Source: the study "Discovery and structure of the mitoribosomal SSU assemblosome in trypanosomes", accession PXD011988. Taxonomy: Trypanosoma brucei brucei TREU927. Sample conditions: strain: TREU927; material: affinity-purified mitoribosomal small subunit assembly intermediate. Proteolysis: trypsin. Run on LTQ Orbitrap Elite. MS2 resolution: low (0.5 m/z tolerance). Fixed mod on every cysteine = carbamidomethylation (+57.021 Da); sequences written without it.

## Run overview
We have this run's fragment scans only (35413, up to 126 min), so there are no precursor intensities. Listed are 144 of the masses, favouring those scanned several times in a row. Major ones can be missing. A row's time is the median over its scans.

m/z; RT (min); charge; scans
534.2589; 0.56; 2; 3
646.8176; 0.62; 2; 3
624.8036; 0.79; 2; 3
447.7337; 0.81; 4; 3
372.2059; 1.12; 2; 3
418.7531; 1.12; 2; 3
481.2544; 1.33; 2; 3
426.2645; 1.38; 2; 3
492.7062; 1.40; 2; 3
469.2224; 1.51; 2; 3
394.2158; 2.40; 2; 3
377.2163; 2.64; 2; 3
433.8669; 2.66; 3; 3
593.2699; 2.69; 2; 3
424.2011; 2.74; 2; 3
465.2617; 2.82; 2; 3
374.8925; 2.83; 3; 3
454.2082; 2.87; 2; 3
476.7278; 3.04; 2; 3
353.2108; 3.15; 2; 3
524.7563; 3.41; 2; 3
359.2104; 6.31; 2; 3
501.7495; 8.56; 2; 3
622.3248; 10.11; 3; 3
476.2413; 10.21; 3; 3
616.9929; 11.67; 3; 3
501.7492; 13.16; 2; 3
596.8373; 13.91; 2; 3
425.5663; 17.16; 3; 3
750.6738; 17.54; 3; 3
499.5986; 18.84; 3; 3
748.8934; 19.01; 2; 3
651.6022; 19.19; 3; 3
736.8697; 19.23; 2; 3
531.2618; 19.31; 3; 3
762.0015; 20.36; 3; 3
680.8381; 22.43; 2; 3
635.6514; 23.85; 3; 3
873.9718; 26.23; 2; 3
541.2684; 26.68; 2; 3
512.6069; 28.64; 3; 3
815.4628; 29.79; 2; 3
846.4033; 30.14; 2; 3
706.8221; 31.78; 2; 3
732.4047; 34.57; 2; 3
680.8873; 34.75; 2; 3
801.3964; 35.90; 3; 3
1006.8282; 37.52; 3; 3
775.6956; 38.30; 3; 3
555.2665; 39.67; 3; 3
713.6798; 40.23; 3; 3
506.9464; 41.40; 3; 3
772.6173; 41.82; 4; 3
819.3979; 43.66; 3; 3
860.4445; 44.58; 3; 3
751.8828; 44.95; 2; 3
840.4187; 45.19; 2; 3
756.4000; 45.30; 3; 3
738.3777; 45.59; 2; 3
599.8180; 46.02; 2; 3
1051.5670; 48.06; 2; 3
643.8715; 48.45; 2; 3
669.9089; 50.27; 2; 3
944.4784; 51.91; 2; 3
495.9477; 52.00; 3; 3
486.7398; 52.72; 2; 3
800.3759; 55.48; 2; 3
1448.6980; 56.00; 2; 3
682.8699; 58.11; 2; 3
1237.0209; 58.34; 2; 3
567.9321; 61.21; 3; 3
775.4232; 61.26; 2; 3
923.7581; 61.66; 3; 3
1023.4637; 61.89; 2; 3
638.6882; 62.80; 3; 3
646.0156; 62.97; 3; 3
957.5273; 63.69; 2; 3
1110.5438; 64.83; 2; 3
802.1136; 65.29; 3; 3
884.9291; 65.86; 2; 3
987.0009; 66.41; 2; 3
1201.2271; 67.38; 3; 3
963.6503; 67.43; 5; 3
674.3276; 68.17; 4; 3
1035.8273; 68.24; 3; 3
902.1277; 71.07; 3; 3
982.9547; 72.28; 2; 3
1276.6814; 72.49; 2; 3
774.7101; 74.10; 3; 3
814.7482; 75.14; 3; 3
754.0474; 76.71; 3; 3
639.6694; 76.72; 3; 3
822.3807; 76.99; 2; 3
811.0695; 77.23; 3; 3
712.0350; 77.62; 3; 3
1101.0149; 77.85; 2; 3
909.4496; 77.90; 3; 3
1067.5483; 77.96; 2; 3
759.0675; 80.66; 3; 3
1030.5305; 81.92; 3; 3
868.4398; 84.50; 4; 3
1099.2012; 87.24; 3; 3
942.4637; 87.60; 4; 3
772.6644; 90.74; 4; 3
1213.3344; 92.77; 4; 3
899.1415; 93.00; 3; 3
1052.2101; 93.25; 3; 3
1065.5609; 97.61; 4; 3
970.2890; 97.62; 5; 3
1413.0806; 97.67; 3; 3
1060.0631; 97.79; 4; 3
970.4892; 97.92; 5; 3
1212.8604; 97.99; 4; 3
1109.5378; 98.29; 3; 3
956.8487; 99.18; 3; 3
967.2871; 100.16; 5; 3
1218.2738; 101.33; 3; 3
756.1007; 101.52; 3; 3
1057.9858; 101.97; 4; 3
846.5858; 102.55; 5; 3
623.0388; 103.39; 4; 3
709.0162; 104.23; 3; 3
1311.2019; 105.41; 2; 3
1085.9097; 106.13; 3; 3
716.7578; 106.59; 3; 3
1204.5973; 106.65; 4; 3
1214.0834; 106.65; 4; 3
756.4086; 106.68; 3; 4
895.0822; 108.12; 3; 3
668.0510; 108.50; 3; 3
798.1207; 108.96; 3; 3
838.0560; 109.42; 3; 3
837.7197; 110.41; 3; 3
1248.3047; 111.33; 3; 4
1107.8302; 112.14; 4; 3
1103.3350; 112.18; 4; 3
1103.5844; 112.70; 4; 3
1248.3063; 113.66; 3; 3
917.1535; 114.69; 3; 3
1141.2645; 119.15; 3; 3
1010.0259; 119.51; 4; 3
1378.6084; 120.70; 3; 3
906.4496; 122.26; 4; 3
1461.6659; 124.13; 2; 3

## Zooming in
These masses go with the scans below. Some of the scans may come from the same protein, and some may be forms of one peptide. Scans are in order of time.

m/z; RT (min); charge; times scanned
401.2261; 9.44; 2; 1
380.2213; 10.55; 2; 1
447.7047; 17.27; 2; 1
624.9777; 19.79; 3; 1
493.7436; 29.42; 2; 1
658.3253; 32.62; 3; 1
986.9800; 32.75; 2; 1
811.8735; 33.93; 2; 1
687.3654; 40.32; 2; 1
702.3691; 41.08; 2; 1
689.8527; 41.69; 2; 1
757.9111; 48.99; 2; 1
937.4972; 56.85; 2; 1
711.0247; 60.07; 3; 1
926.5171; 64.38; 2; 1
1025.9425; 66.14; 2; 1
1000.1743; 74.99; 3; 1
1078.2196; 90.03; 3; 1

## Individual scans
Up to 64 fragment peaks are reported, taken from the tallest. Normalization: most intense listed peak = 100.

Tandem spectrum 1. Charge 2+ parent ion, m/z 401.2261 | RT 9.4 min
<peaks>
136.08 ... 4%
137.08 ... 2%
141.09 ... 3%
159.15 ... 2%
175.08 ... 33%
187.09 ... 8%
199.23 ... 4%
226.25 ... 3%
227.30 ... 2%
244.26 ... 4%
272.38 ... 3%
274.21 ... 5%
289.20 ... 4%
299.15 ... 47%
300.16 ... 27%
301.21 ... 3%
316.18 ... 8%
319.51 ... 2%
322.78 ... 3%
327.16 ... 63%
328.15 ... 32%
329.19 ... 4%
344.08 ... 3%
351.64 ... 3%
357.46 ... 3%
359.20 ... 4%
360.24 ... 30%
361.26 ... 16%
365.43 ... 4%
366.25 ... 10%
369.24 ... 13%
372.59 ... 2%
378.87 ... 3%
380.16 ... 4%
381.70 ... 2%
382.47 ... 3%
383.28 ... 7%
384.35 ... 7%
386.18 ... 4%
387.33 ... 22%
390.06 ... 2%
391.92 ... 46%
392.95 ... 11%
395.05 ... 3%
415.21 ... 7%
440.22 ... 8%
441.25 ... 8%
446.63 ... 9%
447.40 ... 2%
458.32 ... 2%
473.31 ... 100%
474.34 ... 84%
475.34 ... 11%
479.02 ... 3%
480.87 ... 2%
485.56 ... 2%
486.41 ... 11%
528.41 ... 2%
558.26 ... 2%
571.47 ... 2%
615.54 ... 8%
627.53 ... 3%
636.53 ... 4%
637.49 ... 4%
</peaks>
Putative peptide: ADEVLVR
Confidence in the match: 99%
Protein: 3,2-trans-enoyl-CoA isomerase, mitochondrial, putative (Tb03.5L5.870, Q580R2)
Assignments: 175.08 is y1, 274.21 is y2, 387.33 is y3, 486.41 is y4, 615.54 is y5, 187.09 is b2, 316.18 is b3, 415.21 is b4, 528.41 is b5, 627.53 is b6, 369.24 is y3-H2O, 159.15 is a2, 391.92 is parent-H2O++

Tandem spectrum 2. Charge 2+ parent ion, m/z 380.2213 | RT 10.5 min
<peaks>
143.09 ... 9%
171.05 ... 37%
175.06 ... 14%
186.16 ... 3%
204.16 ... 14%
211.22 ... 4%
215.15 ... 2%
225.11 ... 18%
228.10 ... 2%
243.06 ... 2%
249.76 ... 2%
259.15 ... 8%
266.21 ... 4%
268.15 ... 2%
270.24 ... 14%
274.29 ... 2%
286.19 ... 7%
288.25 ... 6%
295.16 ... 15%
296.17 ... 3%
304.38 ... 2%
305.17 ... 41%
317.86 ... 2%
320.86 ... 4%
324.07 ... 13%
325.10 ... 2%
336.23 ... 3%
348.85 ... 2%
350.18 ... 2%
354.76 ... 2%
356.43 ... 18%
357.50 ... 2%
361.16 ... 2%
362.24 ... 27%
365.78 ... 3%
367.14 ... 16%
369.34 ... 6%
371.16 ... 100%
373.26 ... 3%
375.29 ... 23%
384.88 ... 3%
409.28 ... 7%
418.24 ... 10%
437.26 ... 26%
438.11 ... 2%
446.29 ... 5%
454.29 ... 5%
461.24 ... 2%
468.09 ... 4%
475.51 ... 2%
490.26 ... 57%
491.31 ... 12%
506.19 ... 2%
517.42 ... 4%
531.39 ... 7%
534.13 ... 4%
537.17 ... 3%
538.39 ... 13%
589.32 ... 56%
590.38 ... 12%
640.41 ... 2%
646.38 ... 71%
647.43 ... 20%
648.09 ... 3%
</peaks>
Putative peptide: IGVDTVR
Confidence in the match: 90%
Protein: 3,2-trans-enoyl-CoA isomerase, mitochondrial, putative (Tb03.5L5.870, Q580R2)
Assignments: 175.06 is y1, 274.29 is y2, 375.29 is y3, 490.26 is y4, 589.32 is y5, 295.16 is y5++, 646.38 is y6, 171.05 is b2, 270.24 is b3, 367.14 is b4-H2O, 143.09 is a2, 371.16 is parent-H2O++, 491.31 is y4 isotope, 590.38 is y5 isotope, 647.43 is y6 isotope

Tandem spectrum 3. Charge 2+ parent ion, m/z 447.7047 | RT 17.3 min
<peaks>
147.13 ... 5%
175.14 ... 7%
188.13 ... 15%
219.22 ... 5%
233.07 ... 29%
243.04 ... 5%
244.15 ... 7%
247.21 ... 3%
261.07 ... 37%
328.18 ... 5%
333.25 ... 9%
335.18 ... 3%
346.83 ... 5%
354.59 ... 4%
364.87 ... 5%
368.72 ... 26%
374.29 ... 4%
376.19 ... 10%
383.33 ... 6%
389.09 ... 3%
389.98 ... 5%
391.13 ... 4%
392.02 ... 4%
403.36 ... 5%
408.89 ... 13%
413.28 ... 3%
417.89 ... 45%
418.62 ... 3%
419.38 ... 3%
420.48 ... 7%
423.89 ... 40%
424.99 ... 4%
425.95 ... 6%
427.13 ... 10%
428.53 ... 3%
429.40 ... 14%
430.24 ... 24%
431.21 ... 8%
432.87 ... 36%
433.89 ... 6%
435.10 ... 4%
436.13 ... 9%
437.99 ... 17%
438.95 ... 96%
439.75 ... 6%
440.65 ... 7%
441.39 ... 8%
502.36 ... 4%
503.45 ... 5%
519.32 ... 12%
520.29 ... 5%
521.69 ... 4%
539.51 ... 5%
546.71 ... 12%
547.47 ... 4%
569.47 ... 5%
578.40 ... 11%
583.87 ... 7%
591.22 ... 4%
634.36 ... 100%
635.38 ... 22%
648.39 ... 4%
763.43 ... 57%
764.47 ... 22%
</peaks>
Putative peptide: MEDWSVK
Confidence in the match: 95%
Protein: Mitochondrial RNA binding protein 1 (Tb11.55.0009, Q386Y3)
Assignments: 147.13 is y1, 333.25 is y3, 519.32 is y4, 634.36 is y5, 763.43 is y6, 261.07 is b2, 376.19 is b3, 502.36 is y4-NH3, 243.04 is b2-H2O, 233.07 is a2, 438.95 is parent-H2O++, 520.29 is y4 isotope, 635.38 is y5 isotope, 764.47 is y6 isotope

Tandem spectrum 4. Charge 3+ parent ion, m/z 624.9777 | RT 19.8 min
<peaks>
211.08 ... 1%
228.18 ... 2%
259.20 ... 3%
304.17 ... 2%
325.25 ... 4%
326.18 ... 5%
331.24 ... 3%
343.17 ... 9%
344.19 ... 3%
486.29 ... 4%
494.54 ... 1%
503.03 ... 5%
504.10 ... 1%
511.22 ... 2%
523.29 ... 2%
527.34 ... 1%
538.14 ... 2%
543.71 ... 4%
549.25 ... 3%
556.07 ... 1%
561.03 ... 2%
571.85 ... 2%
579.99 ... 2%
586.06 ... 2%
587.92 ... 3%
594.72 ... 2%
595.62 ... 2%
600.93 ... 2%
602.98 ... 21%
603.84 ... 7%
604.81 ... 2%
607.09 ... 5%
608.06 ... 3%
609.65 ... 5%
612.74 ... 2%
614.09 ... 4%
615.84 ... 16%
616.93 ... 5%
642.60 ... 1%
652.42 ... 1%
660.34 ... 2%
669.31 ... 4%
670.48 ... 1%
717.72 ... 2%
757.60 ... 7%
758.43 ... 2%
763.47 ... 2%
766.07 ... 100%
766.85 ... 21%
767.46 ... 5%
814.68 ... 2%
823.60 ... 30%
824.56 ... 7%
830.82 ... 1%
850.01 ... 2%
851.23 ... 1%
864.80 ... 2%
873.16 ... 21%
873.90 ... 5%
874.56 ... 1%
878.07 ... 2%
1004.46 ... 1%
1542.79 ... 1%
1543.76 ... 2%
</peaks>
Putative peptide: KVDPNDLSPQFDADRR
Confidence in the match: 99%
Protein: Mitochondrial RNA binding protein 1 (Tb11.55.0009, Q386Y3)
Assignments: 331.24 is y2, 259.20 is y4++, 1004.46 is y8, 503.03 is y8++, 602.98 is y10++, 660.34 is y11++, 717.72 is y12++, 766.07 is y13++, 511.22 is y13+++, 823.60 is y14++, 873.16 is y15++, 343.17 is b3, 669.31 is b6, 1542.79 is b14, 850.01 is b15++, 325.25 is b3-H2O, 326.18 is b3-NH3, 670.48 is b6 isotope

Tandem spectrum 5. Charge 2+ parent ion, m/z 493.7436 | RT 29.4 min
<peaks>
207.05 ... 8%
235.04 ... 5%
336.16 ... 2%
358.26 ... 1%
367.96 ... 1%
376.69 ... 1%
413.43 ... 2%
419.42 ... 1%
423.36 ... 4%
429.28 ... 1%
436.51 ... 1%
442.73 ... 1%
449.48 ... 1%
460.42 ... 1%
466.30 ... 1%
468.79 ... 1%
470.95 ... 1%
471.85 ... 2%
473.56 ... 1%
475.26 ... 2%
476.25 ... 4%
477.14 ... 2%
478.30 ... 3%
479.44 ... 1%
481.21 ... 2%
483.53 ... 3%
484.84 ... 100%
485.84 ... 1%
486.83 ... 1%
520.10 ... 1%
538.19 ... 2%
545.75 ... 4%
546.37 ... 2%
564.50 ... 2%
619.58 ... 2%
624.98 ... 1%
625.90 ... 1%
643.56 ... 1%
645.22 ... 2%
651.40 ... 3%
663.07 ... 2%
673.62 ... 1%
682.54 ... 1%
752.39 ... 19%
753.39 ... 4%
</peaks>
Putative peptide: AYTLDFEK
Confidence in the match: 90%
Protein: Mitochondrial RNA binding protein 1 (Tb11.55.0009, Q386Y3)
Assignments: 423.36 is y3, 651.40 is y5, 752.39 is y6, 235.04 is b2, 336.16 is b3, 207.05 is a2, 484.84 is parent-H2O++, 753.39 is y6 isotope

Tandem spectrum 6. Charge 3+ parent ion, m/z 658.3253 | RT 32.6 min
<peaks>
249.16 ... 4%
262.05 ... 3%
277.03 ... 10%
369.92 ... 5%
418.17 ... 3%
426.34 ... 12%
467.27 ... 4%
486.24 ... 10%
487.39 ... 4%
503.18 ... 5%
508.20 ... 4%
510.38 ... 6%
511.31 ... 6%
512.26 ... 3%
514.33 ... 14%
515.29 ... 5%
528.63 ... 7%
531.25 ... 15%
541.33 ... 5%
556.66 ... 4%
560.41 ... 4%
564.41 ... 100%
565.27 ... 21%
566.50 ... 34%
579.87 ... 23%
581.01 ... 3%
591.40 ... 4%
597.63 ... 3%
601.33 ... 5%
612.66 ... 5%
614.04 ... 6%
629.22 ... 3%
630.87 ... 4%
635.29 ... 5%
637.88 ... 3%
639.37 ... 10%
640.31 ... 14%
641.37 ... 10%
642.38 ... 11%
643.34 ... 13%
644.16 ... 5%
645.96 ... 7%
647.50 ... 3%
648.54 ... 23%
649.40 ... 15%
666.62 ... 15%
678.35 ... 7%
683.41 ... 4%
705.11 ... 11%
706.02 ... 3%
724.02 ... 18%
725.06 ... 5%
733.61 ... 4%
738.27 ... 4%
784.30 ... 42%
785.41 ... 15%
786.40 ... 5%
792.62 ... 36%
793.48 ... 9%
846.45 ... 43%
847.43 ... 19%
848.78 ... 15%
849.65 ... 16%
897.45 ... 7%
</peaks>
Putative peptide: FEIHDVRDDPALGTMTR
Confidence in the match: 99%
Protein: Mitochondrial RNA binding protein 1 (Tb11.55.0009, Q386Y3)
Assignments: 508.20 is y4, 678.35 is y6, 846.45 is y8, 666.62 is y12++, 724.02 is y13++, 792.62 is y14++, 848.78 is y15++, 566.50 is y15+++, 277.03 is b2, 642.38 is b5, 897.45 is b7, 564.41 is b9++, 648.54 is b11++, 705.11 is b12++, 784.30 is b14++, 849.65 is b15++, 639.37 is b11-H2O++, 249.16 is a2, 847.43 is y8 isotope

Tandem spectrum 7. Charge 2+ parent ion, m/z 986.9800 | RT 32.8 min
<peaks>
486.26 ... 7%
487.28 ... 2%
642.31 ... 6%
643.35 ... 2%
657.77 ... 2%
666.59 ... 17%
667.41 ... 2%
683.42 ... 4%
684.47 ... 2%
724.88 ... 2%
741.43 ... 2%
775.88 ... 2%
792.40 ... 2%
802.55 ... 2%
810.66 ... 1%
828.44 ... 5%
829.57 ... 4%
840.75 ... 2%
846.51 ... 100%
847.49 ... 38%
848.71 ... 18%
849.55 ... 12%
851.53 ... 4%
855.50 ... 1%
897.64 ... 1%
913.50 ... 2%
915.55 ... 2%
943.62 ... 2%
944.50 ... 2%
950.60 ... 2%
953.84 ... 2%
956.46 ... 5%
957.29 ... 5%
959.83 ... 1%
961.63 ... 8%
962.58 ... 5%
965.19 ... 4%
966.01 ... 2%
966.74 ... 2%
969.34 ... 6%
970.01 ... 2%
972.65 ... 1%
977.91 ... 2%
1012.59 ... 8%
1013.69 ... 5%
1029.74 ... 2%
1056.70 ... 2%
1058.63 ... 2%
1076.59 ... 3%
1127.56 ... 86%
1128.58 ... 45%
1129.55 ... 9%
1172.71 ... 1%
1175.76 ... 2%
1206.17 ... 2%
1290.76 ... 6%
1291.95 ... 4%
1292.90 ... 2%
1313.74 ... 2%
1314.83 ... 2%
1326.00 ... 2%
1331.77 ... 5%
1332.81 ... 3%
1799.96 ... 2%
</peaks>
Same neutral mass as scan 6, in a different charge state and at about the same time. Recurring here: scan 6's b5, y8 and y12++.
Putative peptide: FEIHDVRDDPALGTMTR
Confidence in the match: 99%
Protein: Mitochondrial RNA binding protein 1 (Tb11.55.0009, Q386Y3)
Assignments: 846.51 is y8, 961.63 is y9, 1076.59 is y10, 1331.77 is y12, 666.59 is y12++, 642.31 is b5, 741.43 is b6, 1012.59 is b8, 1127.56 is b9, 828.44 is y8-H2O, 943.62 is y9-H2O, 1058.63 is y10-H2O, 643.35 is b5 isotope, 847.49 is y8 isotope, 962.58 is y9 isotope, 1013.69 is b8 isotope, 1128.58 is b9 isotope, 1332.81 is y12 isotope

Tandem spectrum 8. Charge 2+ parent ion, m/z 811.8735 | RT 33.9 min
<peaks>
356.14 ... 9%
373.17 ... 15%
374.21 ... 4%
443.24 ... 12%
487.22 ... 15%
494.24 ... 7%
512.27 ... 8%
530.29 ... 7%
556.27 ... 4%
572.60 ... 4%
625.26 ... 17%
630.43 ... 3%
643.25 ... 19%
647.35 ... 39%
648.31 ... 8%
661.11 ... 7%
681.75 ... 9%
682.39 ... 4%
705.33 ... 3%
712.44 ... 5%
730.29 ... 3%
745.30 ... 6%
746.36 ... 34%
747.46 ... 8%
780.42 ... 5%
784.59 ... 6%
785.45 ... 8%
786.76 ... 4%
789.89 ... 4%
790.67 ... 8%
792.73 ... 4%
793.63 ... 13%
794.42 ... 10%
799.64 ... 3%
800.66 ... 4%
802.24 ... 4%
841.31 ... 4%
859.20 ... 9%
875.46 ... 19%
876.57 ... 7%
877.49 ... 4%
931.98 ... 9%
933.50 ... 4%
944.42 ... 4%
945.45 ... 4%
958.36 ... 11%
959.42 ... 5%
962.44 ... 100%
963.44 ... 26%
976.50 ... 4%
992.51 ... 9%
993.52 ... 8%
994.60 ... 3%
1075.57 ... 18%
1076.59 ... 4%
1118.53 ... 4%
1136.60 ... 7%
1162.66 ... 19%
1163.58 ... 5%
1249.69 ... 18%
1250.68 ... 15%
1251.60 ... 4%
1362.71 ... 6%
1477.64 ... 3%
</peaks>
Putative peptide: EMLSSISEVCNPEK
Confidence in the match: 99%
Protein: 3,2-trans-enoyl-CoA isomerase, mitochondrial, putative (Tb03.5L5.870, Q580R2)
Assignments: 373.17 is y3, 487.22 is y4, 647.35 is y5, 746.36 is y6, 875.46 is y7, 962.44 is y8, 1075.57 is y9, 1162.66 is y10, 1249.69 is y11, 625.26 is y11++, 1362.71 is y12, 681.75 is y12++, 976.50 is b9, 1136.60 is b10, 630.43 is y5-NH3, 944.42 is y8-H2O, 443.24 is b4-H2O, 530.29 is b5-H2O, 643.25 is b6-H2O, 730.29 is b7-H2O, 958.36 is b9-H2O, 1118.53 is b10-H2O, 356.14 is b3-H2O or y3-NH3, 648.31 is y5 isotope, 876.57 is y7 isotope, 959.42 is b9-H2O isotope, 963.44 is y8 isotope, 1076.59 is y9 isotope, 1163.58 is y10 isotope

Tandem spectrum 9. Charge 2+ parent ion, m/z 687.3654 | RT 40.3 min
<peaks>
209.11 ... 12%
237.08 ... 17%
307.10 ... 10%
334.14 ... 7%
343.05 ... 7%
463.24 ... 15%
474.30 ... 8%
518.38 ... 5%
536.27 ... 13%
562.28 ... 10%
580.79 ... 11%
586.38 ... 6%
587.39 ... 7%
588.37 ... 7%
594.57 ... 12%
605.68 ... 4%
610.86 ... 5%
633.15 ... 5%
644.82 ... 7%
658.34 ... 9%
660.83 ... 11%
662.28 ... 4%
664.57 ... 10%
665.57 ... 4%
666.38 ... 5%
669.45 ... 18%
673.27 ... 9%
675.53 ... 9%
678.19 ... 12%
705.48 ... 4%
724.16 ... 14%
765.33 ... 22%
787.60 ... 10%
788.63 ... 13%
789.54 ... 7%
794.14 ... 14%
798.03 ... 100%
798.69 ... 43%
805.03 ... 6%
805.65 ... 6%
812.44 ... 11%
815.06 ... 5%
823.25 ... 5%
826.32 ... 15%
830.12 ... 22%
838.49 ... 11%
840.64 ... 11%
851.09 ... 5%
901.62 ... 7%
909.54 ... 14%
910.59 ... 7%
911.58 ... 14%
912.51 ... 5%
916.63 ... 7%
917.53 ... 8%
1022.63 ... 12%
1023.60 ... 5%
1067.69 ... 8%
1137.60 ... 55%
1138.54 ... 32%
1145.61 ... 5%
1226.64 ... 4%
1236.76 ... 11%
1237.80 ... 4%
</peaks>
Putative peptide: HVDLAYLVGVCK
Confidence in the match: 99%
Protein: Mitochondrial RNA binding protein 1 (Tb11.55.0009, Q386Y3)
Assignments: 307.10 is y2, 463.24 is y4, 562.28 is y5, 675.53 is y6, 838.49 is y7, 909.54 is y8, 1022.63 is y9, 1137.60 is y10, 1236.76 is y11, 237.08 is b2, 536.27 is b5, 812.44 is b7, 911.58 is b8, 1067.69 is b10, 658.34 is y6-NH3, 334.14 is b3-H2O, 518.38 is b5-H2O, 209.11 is a2, 678.19 is parent-H2O++, 910.59 is y8 isotope, 912.51 is b8 isotope, 1023.60 is y9 isotope, 1138.54 is y10 isotope, 1237.80 is y11 isotope

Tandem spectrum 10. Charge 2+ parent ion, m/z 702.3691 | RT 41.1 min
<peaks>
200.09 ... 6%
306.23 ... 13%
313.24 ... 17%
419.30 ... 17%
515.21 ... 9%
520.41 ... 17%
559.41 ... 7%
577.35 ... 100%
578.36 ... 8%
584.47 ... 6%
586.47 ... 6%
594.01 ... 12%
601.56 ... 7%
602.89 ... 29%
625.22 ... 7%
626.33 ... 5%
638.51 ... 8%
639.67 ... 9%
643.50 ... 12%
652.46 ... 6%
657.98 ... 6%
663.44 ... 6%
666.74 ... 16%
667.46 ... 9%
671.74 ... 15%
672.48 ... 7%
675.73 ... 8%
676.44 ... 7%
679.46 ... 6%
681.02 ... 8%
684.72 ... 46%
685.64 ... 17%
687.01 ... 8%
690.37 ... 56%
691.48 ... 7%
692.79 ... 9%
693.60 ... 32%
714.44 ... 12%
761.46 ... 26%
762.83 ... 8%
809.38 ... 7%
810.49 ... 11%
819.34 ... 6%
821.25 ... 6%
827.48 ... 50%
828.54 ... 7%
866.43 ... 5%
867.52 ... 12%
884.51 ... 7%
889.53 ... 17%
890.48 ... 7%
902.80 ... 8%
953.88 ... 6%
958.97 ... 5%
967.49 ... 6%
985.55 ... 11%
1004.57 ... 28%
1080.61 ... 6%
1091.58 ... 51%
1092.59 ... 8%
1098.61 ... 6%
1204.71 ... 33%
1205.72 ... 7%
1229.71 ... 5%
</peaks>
Putative peptide: AQLSDQAIGTLMR
Confidence in the match: 99%
Protein: Pentacotripeptide-repeat region of PRORP domain-containing protein (Tb09.211.3720, Q38DD7)
Assignments: 306.23 is y2, 419.30 is y3, 520.41 is y4, 577.35 is y5, 690.37 is y6, 761.46 is y7, 889.53 is y8, 1004.57 is y9, 1091.58 is y10, 1204.71 is y11, 602.89 is y11++, 200.09 is b2, 313.24 is b3, 515.21 is b5, 714.44 is b7, 827.48 is b8, 884.51 is b9, 985.55 is b10, 1098.61 is b11, 1229.71 is b12, 559.41 is y5-H2O, 672.48 is y6-H2O, 594.01 is y11-H2O++, 809.38 is b8-H2O, 810.49 is b8-NH3, 866.43 is b9-H2O, 867.52 is b9-NH3, 967.49 is b10-H2O, 1080.61 is b11-H2O, 693.60 is parent-H2O++, 578.36 is y5 isotope, 691.48 is y6 isotope, 828.54 is b8 isotope, 890.48 is y8 isotope, 1092.59 is y10 isotope, 1205.72 is y11 isotope

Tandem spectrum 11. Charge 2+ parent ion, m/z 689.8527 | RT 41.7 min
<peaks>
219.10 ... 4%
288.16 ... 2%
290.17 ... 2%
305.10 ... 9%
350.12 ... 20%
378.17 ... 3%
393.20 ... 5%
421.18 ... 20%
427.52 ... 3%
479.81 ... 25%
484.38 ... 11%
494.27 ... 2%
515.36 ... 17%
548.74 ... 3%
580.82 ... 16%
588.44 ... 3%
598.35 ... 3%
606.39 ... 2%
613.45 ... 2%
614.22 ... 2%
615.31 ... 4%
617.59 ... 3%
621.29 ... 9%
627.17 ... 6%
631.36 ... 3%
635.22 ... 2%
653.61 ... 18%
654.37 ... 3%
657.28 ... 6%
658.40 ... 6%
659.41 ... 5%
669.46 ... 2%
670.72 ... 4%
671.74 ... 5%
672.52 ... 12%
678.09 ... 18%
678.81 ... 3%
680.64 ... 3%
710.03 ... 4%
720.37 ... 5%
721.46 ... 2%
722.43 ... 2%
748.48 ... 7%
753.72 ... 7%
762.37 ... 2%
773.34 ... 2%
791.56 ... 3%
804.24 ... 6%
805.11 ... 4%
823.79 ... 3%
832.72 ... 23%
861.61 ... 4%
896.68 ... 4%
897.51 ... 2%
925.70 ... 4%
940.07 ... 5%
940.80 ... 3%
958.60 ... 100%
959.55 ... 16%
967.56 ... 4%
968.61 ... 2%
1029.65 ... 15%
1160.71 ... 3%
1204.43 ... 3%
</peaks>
Putative peptide: AFMAPLCTQALR
Confidence in the match: 99%
Protein: 3,2-trans-enoyl-CoA isomerase, mitochondrial, putative (Tb03.5L5.870, Q580R2)
Assignments: 288.16 is y2, 588.44 is y5, 748.48 is y6, 861.61 is y7, 958.60 is y8, 479.81 is y8++, 1029.65 is y9, 515.36 is y9++, 1160.71 is y10, 580.82 is y10++, 219.10 is b2, 350.12 is b3, 421.18 is b4, 631.36 is b6, 791.56 is b7, 613.45 is b6-H2O, 773.34 is b7-H2O, 393.20 is a4, 959.55 is y8 isotope

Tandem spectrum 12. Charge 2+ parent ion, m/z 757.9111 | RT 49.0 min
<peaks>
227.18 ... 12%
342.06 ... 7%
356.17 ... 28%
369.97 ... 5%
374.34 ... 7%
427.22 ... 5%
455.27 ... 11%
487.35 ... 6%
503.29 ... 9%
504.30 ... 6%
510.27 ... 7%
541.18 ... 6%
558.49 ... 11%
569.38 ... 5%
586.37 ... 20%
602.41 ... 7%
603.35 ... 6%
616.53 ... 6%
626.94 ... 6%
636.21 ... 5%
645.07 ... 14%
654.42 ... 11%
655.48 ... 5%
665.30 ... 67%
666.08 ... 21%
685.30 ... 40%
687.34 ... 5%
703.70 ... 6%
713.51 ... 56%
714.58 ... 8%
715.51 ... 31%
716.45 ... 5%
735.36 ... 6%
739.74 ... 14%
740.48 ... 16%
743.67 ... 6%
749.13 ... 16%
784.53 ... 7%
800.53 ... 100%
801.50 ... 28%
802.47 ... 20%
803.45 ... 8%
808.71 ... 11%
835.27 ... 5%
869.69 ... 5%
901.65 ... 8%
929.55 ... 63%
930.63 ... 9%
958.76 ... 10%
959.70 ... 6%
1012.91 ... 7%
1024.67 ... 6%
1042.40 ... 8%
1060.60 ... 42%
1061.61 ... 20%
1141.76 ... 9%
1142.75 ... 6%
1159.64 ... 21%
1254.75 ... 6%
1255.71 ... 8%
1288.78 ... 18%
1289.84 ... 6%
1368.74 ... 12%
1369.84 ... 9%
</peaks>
Putative peptide: LIEVMESPIENIK
Confidence in the match: 99%
Protein: 3,2-trans-enoyl-CoA isomerase, mitochondrial, putative (Tb03.5L5.870, Q580R2)
Assignments: 374.34 is y3, 503.29 is y4, 616.53 is y5, 713.51 is y6, 800.53 is y7, 929.55 is y8, 1060.60 is y9, 1159.64 is y10, 1288.78 is y11, 645.07 is y11++, 227.18 is b2, 356.17 is b3, 455.27 is b4, 586.37 is b5, 715.51 is b6, 802.47 is b7, 1141.76 is b10, 1255.71 is b11, 1368.74 is b12, 569.38 is b5-NH3, 784.53 is b7-H2O, 558.49 is a5, 687.34 is a6, 749.13 is parent-H2O++, 714.58 is y6 isotope, 716.45 is b6 isotope, 801.50 is y7 isotope, 803.45 is b7 isotope, 930.63 is y8 isotope, 1061.61 is y9 isotope, 1142.75 is b10 isotope, 1289.84 is y11 isotope, 1369.84 is b12 isotope

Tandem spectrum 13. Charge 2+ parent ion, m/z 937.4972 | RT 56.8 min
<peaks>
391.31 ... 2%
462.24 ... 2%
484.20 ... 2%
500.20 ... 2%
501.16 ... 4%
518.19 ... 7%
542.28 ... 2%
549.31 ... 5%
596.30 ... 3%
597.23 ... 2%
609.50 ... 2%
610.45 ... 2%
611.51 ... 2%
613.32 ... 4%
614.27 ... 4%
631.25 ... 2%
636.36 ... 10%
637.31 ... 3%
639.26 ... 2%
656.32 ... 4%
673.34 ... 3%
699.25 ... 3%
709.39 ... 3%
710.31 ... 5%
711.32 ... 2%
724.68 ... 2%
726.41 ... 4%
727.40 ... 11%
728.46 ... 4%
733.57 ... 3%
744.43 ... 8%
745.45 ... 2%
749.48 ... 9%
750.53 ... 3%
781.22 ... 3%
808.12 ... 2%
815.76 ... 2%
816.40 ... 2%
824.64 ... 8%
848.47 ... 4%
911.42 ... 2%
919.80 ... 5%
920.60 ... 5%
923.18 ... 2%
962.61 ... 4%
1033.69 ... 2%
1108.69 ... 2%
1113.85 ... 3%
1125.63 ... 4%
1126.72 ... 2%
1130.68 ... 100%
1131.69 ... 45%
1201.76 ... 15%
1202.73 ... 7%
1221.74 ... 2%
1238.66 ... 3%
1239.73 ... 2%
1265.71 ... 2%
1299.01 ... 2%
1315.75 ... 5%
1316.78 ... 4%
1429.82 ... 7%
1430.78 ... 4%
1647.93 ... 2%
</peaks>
Putative peptide: ILSMNNAPANVLSSAMIK
Confidence in the match: 99%
Protein: 3,2-trans-enoyl-CoA isomerase, mitochondrial, putative (Tb03.5L5.870, Q580R2)
Assignments: 391.31 is y3, 462.24 is y4, 549.31 is y5, 636.36 is y6, 749.48 is y7, 848.47 is y8, 962.61 is y9, 1130.68 is y11, 1201.76 is y12, 1315.75 is y13, 1429.82 is y14, 1647.93 is y16, 673.34 is b6, 744.43 is b7, 1125.63 is b11, 1238.66 is b12, 542.28 is b5-NH3, 656.32 is b6-NH3, 726.41 is b7-H2O, 727.40 is b7-NH3, 637.31 is y6 isotope, 728.46 is b7-NH3 isotope, 745.45 is b7 isotope, 750.53 is y7 isotope, 1126.72 is b11 isotope, 1131.69 is y11 isotope, 1202.73 is y12 isotope, 1239.73 is b12 isotope, 1316.78 is y13 isotope, 1430.78 is y14 isotope

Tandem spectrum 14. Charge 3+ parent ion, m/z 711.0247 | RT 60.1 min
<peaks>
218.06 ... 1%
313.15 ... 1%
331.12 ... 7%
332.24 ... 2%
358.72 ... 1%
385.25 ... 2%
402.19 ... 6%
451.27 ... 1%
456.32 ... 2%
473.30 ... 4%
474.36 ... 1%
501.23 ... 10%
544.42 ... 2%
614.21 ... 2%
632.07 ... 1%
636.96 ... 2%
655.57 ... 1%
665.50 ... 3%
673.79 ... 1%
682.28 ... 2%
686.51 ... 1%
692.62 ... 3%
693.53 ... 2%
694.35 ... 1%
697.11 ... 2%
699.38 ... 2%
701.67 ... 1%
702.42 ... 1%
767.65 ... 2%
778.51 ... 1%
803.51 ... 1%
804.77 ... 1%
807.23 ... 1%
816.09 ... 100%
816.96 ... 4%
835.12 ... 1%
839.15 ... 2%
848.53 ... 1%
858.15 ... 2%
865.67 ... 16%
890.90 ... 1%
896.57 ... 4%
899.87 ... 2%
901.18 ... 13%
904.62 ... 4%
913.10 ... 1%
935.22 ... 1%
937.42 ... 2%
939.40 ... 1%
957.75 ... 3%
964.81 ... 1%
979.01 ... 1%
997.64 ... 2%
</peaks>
Putative peptide: CGLAVPPCFGAVVAHTVGYR
Confidence in the match: 90%
Protein: 3,2-trans-enoyl-CoA isomerase, mitochondrial, putative (Tb03.5L5.870, Q580R2)
Assignments: 816.09 is y15++, 865.67 is y16++, 901.18 is y17++, 957.75 is y18++, 331.12 is b3, 402.19 is b4, 501.23 is b5, 473.30 is a5

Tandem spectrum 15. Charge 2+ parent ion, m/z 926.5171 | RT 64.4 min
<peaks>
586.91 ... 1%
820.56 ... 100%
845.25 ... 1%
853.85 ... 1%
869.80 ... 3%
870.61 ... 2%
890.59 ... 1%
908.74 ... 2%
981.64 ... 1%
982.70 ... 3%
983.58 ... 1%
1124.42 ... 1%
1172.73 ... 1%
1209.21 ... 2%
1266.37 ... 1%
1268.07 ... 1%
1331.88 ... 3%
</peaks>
Putative peptide: LVPPNPVTATTVVDMLGK
Confidence in the match: 60%
Protein: Pentacotripeptide-repeat region of PRORP domain-containing protein (Tb09.211.3720, Q38DD7), if the peptide is right
Assignments: 1331.88 is y13, 820.56 is y16++, 869.80 is y17++

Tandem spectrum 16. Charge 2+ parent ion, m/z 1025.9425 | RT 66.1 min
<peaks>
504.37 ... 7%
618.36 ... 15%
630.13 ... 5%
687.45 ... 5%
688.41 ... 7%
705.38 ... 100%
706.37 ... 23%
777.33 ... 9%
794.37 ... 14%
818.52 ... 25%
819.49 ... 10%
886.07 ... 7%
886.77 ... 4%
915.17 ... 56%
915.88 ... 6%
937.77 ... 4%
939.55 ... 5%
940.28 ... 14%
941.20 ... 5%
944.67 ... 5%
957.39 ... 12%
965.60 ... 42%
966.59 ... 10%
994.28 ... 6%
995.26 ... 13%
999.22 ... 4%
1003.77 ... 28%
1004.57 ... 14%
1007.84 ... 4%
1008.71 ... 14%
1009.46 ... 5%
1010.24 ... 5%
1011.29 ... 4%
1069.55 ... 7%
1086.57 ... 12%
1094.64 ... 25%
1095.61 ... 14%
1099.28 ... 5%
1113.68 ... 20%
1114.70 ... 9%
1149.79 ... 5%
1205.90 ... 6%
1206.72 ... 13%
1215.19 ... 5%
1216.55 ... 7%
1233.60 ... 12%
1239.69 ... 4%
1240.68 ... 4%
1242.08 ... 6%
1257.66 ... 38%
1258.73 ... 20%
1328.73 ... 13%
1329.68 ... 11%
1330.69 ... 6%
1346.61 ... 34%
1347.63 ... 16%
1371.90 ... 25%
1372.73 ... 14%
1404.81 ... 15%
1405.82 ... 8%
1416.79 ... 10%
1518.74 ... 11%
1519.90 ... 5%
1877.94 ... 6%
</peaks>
Putative peptide: DADCANFYEFISNTEVR
Confidence in the match: 99%
Protein: 3,2-trans-enoyl-CoA isomerase, mitochondrial, putative (Tb03.5L5.870, Q580R2)
Assignments: 504.37 is y4, 618.36 is y5, 705.38 is y6, 818.52 is y7, 965.60 is y8, 1094.64 is y9, 1257.66 is y10, 1404.81 is y11, 1518.74 is y12, 794.37 is b7, 957.39 is b8, 1086.57 is b9, 1233.60 is b10, 1346.61 is b11, 687.45 is y6-H2O, 688.41 is y6-NH3, 1239.69 is y10-H2O, 630.13 is b6-NH3, 777.33 is b7-NH3, 939.55 is b8-H2O, 1069.55 is b9-NH3, 1216.55 is b10-NH3, 1328.73 is b11-H2O, 706.37 is y6 isotope, 819.49 is y7 isotope, 966.59 is y8 isotope, 1095.61 is y9 isotope, 1258.73 is y10 isotope, 1329.68 is b11-H2O isotope, 1347.63 is b11 isotope, 1405.82 is y11 isotope, 1519.90 is y12 isotope

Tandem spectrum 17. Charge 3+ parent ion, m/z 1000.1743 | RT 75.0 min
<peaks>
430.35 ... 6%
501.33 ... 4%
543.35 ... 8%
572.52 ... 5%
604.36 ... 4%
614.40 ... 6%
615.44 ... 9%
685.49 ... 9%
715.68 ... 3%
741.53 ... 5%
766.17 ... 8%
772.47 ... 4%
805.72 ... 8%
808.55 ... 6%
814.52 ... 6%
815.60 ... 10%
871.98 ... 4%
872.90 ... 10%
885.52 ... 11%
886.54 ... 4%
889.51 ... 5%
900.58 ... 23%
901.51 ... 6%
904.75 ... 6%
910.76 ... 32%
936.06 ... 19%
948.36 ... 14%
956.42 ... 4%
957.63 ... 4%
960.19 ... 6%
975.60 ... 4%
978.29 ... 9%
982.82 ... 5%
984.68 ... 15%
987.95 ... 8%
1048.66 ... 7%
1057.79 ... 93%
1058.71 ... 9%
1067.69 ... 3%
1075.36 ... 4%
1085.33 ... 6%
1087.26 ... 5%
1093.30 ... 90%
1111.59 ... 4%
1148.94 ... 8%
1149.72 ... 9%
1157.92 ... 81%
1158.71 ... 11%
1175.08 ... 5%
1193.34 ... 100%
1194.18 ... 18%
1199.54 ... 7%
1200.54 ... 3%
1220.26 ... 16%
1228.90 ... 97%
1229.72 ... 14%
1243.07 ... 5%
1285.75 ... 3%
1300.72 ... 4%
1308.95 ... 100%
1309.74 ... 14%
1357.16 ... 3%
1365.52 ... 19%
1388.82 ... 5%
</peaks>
Putative peptide: GVILCAAEAENAGLVDETVERADEVLVR
Confidence in the match: 99%
Protein: 3,2-trans-enoyl-CoA isomerase, mitochondrial, putative (Tb03.5L5.870, Q580R2)
Assignments: 615.44 is y5, 957.63 is y8, 815.60 is y14++, 871.98 is y15++, 900.58 is y16++, 936.06 is y17++, 1057.79 is y19++, 1093.30 is y20++, 1157.92 is y21++, 1193.34 is y22++, 1228.90 is y23++, 1308.95 is y24++, 872.90 is y24+++, 1365.52 is y25++, 910.76 is y25+++, 543.35 is b5, 614.40 is b6, 814.52 is b8, 885.52 is b9, 1199.54 is b12, 1111.59 is b11-NH3, 685.49 is b7 or b14++, 948.36 is y26+++ or b19-H2O++, 886.54 is b9 isotope, 1200.54 is b12 isotope

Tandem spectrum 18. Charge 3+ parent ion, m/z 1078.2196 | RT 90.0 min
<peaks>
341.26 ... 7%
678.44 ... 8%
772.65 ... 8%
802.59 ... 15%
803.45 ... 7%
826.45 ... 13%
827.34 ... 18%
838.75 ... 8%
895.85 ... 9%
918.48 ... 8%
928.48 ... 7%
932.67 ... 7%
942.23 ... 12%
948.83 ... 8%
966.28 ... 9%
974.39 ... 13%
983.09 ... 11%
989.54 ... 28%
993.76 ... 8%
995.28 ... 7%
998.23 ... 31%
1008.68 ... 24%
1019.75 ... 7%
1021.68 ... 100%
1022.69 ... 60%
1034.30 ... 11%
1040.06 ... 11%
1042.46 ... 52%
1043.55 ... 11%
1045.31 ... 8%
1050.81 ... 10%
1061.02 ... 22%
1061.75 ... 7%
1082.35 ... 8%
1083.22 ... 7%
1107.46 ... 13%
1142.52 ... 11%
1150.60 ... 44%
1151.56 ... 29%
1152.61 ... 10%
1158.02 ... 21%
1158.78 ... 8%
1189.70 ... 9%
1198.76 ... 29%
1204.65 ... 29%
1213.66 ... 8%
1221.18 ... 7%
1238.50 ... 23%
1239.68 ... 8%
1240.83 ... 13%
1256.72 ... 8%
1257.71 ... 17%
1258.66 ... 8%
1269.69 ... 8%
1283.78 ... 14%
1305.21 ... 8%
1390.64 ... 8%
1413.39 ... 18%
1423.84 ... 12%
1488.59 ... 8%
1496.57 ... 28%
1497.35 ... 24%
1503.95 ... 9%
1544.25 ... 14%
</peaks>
Putative peptide: VQLLDSAVDESVANDAIDNLEPSYLTSLIK
Confidence in the match: 90%
Protein: Pentacotripeptide-repeat region of PRORP domain-containing protein (Tb09.211.3720, Q38DD7)
Assignments: 1021.68 is y9, 1150.60 is y10, 1082.35 is y20++, 1390.64 is y26++, 341.26 is b3, 826.45 is b8, 1256.72 is b12, 928.48 is b18++, 1042.46 is b20++, 1198.76 is b23++, 1544.25 is b29++, 1423.84 is b14-H2O, 1189.70 is b23-H2O++, 1022.69 is y9 isotope, 1151.56 is y10 isotope

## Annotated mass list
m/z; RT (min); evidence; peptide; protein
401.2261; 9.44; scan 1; ADEVLVR; Tb03.5L5.870
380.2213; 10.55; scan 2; IGVDTVR; Tb03.5L5.870
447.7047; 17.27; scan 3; MEDWSVK; Mitochondrial RNA binding protein 1 (Q386Y3)
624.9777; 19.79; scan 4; KVDPNDLSPQFDADRR; Mitochondrial RNA binding protein 1 (Q386Y3)
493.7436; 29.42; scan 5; AYTLDFEK; Mitochondrial RNA binding protein 1 (Q386Y3)
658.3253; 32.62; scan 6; FEIHDVRDDPALGTMTR; Mitochondrial RNA binding protein 1 (Q386Y3)
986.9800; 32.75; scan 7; FEIHDVRDDPALGTMTR; Mitochondrial RNA binding protein 1 (Q386Y3)
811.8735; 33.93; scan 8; EMLSSISEVCNPEK; Tb03.5L5.870
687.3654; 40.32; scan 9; HVDLAYLVGVCK; Mitochondrial RNA binding protein 1 (Q386Y3)
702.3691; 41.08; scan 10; AQLSDQAIGTLMR; Pentacotripeptide-repeat region of PRORP domain-containing protein (Q38DD7)
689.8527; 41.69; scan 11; AFMAPLCTQALR; Tb03.5L5.870
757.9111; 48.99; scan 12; LIEVMESPIENIK; Tb03.5L5.870
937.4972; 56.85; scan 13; ILSMNNAPANVLSSAMIK; Tb03.5L5.870
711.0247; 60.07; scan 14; CGLAVPPCFGAVVAHTVGYR; Tb03.5L5.870
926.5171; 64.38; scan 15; LVPPNPVTATTVVDMLGK (uncertain); Pentacotripeptide-repeat region of PRORP domain-containing protein (Q38DD7), if the peptide is right
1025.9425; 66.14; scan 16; DADCANFYEFISNTEVR; Tb03.5L5.870
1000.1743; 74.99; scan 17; GVILCAAEAENAGLVDETVERADEVLVR; Tb03.5L5.870
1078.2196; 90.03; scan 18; VQLLDSAVDESVANDAIDNLEPSYLTSLIK; Pentacotripeptide-repeat region of PRORP domain-containing protein (Q38DD7)

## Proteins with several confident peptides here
- Scans 1, 2, 8, 11, 12, 13, 14, 16 and 17: 9 peptides of 3,2-trans-enoyl-CoA isomerase, mitochondrial, putative (Tb03.5L5.870, Q580R2). These scans cover residues 47-91, 184-210, 219-246 and 272-300 of its 311 residues.
- Scans 3, 4, 5, 6, 7 and 9: 5 peptides of Mitochondrial RNA binding protein 1 (Tb11.55.0009, Q386Y3). These scans cover residues 32-48, 68-83, 90-101, 113-120 and 139-145 of its 206 residues.
- Scans 10 and 18: 2 peptides of Pentacotripeptide-repeat region of PRORP domain-containing protein (Tb09.211.3720, Q38DD7). These scans cover residues 282-294 and 353-382 of its 1022 residues. Scan 15 may belong here too.